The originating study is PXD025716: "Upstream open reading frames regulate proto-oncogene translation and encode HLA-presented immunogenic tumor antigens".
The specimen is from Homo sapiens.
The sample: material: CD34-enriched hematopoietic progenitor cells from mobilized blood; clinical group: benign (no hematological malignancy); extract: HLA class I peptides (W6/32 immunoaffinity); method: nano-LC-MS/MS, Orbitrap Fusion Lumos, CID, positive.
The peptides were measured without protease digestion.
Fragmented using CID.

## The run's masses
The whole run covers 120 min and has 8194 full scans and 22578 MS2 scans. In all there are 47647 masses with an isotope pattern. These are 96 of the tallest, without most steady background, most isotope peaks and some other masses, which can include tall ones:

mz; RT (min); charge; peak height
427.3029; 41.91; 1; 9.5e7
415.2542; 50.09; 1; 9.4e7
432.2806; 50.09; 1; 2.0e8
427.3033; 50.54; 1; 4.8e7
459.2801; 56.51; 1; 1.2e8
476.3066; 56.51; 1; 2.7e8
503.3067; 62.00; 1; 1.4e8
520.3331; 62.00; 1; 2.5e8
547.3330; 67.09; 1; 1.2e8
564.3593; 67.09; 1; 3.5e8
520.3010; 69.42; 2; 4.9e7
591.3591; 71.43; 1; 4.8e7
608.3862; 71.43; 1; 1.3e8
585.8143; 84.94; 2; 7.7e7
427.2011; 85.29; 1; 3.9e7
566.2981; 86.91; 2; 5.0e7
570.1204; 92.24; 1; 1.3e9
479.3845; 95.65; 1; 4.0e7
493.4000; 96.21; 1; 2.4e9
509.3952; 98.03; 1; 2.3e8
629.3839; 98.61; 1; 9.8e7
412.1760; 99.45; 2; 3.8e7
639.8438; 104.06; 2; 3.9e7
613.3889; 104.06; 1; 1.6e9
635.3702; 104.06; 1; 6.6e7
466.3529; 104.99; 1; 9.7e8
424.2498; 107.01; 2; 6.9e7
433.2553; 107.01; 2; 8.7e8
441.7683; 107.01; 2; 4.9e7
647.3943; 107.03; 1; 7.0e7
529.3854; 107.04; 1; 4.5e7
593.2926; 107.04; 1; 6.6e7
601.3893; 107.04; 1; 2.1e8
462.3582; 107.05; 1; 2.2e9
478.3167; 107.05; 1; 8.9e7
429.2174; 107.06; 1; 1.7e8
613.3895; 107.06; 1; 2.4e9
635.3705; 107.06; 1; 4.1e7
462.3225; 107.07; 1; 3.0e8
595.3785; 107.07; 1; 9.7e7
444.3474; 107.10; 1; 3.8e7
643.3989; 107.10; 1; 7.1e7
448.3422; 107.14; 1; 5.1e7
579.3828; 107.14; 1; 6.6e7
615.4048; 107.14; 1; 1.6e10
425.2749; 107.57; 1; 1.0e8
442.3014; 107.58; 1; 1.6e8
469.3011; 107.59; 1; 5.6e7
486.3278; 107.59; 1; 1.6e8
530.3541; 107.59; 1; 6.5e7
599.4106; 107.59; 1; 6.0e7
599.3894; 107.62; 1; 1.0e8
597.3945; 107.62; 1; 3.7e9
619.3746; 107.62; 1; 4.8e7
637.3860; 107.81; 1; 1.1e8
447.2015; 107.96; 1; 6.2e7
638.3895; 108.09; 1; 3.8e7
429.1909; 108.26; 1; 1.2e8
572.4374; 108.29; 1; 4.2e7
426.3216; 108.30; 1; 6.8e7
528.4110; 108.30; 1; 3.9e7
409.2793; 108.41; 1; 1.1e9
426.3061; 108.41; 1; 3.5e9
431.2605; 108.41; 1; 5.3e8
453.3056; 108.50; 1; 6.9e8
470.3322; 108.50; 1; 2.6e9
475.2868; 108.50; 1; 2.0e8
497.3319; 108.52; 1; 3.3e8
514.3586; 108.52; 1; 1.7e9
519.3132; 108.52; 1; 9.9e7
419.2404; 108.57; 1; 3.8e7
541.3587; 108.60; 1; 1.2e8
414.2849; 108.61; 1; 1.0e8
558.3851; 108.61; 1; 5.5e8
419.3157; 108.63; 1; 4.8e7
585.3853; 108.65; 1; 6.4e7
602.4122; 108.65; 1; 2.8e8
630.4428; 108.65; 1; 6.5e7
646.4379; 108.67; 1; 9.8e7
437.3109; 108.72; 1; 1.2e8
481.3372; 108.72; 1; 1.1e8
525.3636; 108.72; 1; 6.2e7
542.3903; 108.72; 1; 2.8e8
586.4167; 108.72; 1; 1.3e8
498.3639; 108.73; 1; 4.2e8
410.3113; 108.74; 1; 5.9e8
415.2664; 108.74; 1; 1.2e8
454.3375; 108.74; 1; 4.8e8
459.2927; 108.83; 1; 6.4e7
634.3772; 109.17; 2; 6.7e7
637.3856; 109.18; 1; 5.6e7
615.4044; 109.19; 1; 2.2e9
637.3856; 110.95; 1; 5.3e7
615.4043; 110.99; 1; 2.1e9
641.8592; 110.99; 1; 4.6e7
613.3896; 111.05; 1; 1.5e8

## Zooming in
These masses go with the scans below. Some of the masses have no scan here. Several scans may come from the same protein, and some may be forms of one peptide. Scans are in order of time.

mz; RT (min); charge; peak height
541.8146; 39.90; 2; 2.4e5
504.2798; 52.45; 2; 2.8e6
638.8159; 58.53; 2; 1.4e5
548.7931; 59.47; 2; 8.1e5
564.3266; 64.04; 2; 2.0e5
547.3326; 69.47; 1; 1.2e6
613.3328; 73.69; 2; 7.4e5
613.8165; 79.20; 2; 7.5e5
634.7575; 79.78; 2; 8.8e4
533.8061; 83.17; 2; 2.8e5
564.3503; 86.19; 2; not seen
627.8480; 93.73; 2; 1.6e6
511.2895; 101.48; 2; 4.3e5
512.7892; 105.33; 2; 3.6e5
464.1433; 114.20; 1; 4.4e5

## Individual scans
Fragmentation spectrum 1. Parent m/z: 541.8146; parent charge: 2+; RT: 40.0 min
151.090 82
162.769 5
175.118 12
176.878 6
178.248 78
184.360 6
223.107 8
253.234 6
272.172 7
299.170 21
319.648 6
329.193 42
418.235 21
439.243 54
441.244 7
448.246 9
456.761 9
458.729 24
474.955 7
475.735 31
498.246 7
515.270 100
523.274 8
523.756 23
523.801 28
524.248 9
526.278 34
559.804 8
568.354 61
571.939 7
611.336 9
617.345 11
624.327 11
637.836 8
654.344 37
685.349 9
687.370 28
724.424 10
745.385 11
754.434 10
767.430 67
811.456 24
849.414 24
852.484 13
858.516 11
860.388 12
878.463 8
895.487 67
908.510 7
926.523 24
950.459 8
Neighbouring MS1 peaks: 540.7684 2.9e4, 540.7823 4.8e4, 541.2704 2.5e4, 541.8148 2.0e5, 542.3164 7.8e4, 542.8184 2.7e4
Assigned peaks: y1 (175.118), y2 (272.172), b3 (299.170), y3 (329.193), y7-17^2 (448.246), y7^2 (456.761), y4-17 (498.246), y4 (515.270), b5 (568.354), y5-17 (654.344), b6 (754.434), y6-17 (767.430), b7 (811.456), y7-17 (895.487), b8 (908.510)
Peptide candidates:
- AVQLRWGPR 99%
From: Integrin alpha-5 (ITGA5, P08648)

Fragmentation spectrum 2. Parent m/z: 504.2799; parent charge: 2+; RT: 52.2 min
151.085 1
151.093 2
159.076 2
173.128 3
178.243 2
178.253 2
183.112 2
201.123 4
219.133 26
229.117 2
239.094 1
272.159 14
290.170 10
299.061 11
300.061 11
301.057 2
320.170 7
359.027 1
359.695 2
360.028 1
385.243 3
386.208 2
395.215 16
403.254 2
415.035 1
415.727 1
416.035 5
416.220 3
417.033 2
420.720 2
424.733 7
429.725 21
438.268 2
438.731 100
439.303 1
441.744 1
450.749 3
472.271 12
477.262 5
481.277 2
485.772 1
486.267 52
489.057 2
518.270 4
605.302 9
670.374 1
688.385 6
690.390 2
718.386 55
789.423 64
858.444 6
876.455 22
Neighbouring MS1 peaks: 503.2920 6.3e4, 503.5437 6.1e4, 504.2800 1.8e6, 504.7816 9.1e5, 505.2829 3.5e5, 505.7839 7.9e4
Assigned peaks: int. AS (159.076), y2-18 (201.123), y2 (219.133), y3-18 (272.159), y3 (290.170), b2 (320.170), b6^2 (359.695), y4-18 (385.243), b7-18^2 (386.208), b7^2 (395.215), y4 (403.254), b8-18^2 (429.725), b8^2 (438.731), y5-18 (472.271), b4 (518.270), b5 (605.302), y7-18 (670.374), y7 (688.385), a6 (690.390), b6 (718.386), b7 (789.423), b8-18 (858.444), b8 (876.455)
Peptide candidates:
- RYPTSIASL 99%
From: Mitotic checkpoint protein BUB3 (BUB3, O43684)

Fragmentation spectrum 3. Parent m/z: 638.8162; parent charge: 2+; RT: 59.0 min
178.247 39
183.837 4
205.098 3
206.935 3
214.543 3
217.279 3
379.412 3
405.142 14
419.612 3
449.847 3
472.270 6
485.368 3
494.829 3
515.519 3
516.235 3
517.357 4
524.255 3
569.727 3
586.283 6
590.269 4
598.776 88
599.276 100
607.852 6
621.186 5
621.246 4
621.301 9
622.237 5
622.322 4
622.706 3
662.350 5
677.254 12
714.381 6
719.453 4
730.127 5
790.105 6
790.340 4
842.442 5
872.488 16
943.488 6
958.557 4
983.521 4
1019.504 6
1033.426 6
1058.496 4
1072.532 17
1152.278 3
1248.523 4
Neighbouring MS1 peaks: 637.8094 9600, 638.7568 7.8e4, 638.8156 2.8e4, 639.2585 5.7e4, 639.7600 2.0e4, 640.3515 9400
Assigned peaks: y1 (205.098), b3 (405.142), y5 (662.350), b7 (842.442), y7 (872.488), b8 (943.488), y8-17 (983.521), b9 (1072.532)
Peptide candidates:
- M(ox)EQPIKVTEW 99%
From: Junction plakoglobin (JUP, P14923)

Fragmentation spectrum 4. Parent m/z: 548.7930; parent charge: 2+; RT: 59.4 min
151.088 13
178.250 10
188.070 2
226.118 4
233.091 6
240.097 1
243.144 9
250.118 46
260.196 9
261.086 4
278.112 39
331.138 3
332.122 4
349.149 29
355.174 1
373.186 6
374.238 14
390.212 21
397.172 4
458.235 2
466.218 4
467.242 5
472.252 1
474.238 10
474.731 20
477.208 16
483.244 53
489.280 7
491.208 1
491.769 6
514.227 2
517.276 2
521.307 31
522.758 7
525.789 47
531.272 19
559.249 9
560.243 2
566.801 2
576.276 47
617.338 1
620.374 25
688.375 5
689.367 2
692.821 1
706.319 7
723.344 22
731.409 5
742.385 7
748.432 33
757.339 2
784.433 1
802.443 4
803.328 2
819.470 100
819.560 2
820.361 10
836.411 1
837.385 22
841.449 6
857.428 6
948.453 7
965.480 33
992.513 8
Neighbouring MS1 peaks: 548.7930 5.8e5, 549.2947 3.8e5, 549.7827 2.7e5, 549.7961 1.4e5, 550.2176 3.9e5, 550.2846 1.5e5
Assigned peaks: int. NK (243.144), a2 (250.118), y2 (260.196), b2-17 (261.086), b2 (278.112), b3-18 (331.138), b3-17 (332.122), b3 (349.149), y3 (374.238), int. FNK (390.212), b8-18^2 (474.238), b8-17^2 (474.731), b4 (477.208), b8^2 (483.244), int. VFNK (489.280), y8^2 (491.769), y4 (521.307), b5-17 (559.249), b5 (576.276), y5 (620.374), b6-17 (706.319), b6 (723.344), y6-17 (731.409), y6 (748.432), y7-17 (802.443), y7 (819.470), b7-17 (820.361), b7 (837.385), b8-17 (948.453), b8 (965.480)
Peptide candidates:
- NYAQVFNKL 99%
From: eIF5-mimic protein 1 (BZW2, Q9Y6E2)

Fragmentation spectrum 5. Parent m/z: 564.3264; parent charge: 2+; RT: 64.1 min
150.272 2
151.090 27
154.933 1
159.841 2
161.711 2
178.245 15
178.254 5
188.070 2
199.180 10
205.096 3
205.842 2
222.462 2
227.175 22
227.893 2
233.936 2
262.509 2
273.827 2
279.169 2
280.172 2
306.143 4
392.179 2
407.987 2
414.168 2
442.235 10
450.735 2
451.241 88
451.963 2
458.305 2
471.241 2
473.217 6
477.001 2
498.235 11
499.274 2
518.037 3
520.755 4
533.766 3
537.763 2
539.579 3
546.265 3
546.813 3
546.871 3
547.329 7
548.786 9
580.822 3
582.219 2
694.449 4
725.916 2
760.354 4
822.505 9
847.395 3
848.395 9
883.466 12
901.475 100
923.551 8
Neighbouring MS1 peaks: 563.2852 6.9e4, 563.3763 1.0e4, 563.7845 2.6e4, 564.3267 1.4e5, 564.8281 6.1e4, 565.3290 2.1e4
Assigned peaks: a2 (199.180), y1 (205.096), b2 (227.175), y2 (306.143), y7-18^2 (442.235), y7^2 (451.241), y8-17^2 (499.274), b6 (694.449), b7 (822.505), y7-18 (883.466), y7 (901.475), b8 (923.551)
Peptide candidates:
- ILPKELQTW 95%
From: Zinc finger protein 24 (ZNF24, P17028)

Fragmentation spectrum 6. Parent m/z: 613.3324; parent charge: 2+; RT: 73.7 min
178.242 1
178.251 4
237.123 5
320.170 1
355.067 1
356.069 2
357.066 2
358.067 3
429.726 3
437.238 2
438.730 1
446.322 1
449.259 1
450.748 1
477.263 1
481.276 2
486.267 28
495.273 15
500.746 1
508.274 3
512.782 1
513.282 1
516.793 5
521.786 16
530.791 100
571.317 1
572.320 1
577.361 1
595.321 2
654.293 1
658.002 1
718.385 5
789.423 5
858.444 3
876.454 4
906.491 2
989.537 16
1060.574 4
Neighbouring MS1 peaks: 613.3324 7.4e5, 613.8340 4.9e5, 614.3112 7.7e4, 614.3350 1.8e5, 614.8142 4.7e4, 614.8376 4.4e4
Against scan 2, the neutral mass is about 218.11 Da heavier. The peaks in common include that scan's b2, b6, b7, b8 and b8^2. Moved by the same mass: that scan's y2 to 437.238 (y4 here), y3 to 508.274 (y5 here), y7 to 906.491 (y9 here).
Assigned peaks: y2 (237.123), b2 (320.170), b8-18^2 (429.726), y4 (437.238), b8^2 (438.730), b9-18^2 (486.267), b9^2 (495.273), y5 (508.274), b10-18^2 (521.786), b10^2 (530.791), b6 (718.385), b7 (789.423), b8-18 (858.444), b8 (876.454), y9 (906.491), b9 (989.537), b10 (1060.574)
Peptide candidates:
- RYPTSIASLAF 99%
From: Mitotic checkpoint protein BUB3 (BUB3, O43684)

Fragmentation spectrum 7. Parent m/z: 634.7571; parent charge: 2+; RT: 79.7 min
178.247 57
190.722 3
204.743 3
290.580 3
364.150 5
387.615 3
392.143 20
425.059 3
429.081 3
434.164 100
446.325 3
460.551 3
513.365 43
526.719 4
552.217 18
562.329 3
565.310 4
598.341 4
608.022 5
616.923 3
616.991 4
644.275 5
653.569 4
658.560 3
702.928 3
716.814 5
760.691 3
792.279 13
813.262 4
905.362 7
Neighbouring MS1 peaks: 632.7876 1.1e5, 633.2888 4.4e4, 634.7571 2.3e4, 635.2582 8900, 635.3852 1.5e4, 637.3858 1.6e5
Assigned peaks: none
Peptide candidates: unknown

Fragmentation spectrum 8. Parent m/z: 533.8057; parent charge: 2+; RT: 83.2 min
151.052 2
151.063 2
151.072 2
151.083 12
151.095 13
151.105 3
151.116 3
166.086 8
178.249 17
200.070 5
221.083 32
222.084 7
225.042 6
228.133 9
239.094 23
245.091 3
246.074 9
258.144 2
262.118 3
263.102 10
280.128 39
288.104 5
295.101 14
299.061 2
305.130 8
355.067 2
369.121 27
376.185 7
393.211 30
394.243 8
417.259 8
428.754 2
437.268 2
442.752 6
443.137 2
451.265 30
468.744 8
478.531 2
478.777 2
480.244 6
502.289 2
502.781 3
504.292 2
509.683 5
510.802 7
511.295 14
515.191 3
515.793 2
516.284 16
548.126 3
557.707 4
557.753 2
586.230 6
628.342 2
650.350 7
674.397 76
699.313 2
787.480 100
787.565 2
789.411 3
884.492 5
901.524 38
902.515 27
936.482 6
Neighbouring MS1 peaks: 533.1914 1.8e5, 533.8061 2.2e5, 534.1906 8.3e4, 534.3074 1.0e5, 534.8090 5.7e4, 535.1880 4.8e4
Assigned peaks: y1 (166.086), int. IN (228.133), int. LSG (258.144), y2-18 (262.118), y2-17 (263.102), y2 (280.128), y3-17 (376.185), y3 (393.211), b7^2 (394.243), b3 (417.259), b8-17^2 (442.752), b8^2 (451.265), b4 (504.292), y6 (650.350), b6 (674.397), b7 (787.480), b8-17 (884.492), b8 (901.524)
Peptide candidates:
- RFLSGIINF 99%
From: Kinetochore protein Nuf2 (NUF2, Q9BZD4)

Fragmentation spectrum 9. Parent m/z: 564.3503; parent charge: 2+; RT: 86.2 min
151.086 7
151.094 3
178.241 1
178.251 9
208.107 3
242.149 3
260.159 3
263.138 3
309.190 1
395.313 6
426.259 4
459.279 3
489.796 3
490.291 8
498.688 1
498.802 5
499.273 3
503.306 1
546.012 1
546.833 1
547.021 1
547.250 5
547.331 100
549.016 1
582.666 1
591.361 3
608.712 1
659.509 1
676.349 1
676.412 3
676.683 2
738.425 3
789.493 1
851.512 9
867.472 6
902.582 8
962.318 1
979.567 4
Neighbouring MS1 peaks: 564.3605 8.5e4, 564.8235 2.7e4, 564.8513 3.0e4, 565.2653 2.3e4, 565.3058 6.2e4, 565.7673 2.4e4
Assigned peaks: b2-18 (208.107), y2-18 (242.149), y2 (260.159), b7-17^2 (426.259), b8-18^2 (489.796), b8-17^2 (490.291), b8^2 (498.802), b5-17 (591.361), y5 (676.412), b6-17 (738.425), y6 (789.493), b7-17 (851.512), y7 (902.582), b8-17 (979.567)
Peptide candidates:
- QPILRFLQL 99%
From: Inositol 1,4,5-trisphosphate-gated calcium channel ITPR2 (ITPR2, Q14571) (or a close relative)

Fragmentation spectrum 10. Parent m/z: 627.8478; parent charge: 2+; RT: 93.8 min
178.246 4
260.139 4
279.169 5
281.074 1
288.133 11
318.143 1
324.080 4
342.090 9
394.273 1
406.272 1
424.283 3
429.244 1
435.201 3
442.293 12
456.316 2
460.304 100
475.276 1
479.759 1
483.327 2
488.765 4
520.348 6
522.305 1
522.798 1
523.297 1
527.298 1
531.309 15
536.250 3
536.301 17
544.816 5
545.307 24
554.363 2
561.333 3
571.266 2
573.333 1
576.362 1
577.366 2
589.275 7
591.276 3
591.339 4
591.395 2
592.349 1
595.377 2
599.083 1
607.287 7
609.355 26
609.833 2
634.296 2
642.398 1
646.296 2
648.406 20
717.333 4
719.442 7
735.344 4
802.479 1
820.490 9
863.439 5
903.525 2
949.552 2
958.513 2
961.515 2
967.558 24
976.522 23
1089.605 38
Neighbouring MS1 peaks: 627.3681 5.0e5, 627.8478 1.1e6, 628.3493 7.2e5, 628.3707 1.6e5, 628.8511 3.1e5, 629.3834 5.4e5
Assigned peaks: a2 (260.139), y2 (279.169), b2 (288.133), b3 (435.201), y9-18^2 (475.276), b9-18^2 (479.759), b9^2 (488.765), y4 (520.348), b4 (536.250), b10-18^2 (536.301), b10^2 (545.307), b5-18 (589.275), b5 (607.287), b6-18 (646.296), y6 (648.406), b7-18 (717.333), y7 (719.442), b7 (735.344), y8-18 (802.479), y8 (820.490), b8 (863.439), y9-18 (949.552), b9-18 (958.513), y9 (967.558), b9 (976.522), b10 (1089.605)
Peptide candidates:
- TWFTAGAKLLF 99%
From: Signal transducer and activator of transcription 2 (STAT2, P52630)

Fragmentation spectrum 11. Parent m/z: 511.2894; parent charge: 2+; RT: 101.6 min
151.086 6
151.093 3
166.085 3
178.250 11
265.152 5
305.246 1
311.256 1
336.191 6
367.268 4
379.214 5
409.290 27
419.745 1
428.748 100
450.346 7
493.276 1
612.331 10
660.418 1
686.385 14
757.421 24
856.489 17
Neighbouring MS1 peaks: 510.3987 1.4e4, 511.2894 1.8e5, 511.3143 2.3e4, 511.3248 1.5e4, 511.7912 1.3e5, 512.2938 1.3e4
Assigned peaks: y1 (166.085), y2 (265.152), y3 (336.191), b6 (686.385), b7 (757.421), b8 (856.489)
Peptide candidates:
- QYAPLLAVF 75%
- TATLWIAVF 15%
From: eIF5-mimic protein 1 (BZW2, Q9Y6E2), if the peptide is right

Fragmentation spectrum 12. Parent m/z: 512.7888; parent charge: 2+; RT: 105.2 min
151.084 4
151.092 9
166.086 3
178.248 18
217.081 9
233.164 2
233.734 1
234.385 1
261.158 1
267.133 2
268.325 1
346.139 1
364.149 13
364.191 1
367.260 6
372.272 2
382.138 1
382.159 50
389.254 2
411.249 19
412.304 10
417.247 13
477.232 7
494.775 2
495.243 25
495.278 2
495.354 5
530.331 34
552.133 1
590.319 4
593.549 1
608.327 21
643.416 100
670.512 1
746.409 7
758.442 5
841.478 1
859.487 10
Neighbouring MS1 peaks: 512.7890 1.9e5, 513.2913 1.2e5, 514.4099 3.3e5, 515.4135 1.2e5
Assigned peaks: y1 (166.086), int. DT (217.081), a2 (233.164), b2 (261.158), y2 (267.133), y3-18 (364.149), y3 (382.159), a4 (389.254), b4 (417.247), y4-18 (477.232), y4 (495.243), b5 (530.331), y5-18 (590.319), y5 (608.327), b6 (643.416), y7-18 (746.409), b7 (758.442), b8-18 (841.478), b8 (859.487)
Peptide candidates:
- IFGVIIDTF 99%
From: Inositol 1,4,5-trisphosphate-gated calcium channel ITPR2 (ITPR2, Q14571) (or a close relative)

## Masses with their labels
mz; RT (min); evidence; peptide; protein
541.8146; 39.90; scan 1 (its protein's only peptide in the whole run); AVQLRWGPR; ITGA5 (rests on one peptide)
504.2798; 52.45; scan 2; RYPTSIASL; BUB3
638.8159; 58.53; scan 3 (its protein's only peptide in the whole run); M(ox)EQPIKVTEW; JUP (rests on one peptide)
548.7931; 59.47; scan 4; NYAQVFNKL; BZW2
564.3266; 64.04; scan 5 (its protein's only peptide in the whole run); ILPKELQTW; ZNF24 (rests on one peptide)
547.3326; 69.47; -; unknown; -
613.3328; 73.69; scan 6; RYPTSIASLAF; BUB3
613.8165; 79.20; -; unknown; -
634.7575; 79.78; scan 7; unknown; -
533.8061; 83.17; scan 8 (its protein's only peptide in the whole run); RFLSGIINF; NUF2 (rests on one peptide)
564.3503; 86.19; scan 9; QPILRFLQL; ITPR2 (or a close relative)
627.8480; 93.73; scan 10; TWFTAGAKLLF; STAT2
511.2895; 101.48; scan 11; QYAPLLAVF (uncertain); BZW2, if the peptide is right
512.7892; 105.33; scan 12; IFGVIIDTF; ITPR2 (or a close relative)
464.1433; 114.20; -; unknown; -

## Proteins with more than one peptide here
- Scans 2 and 6: 2 peptides of Mitotic checkpoint protein BUB3 (BUB3, O43684). These scans cover residues 274-284 of its 328 residues.
- Scans 9 and 12: 2 peptides of Inositol 1,4,5-trisphosphate-gated calcium channel ITPR2 (ITPR2, Q14571). These scans cover residues 1919-1927 and 2536-2544 of its 2701 residues. Each could also come from a close relative.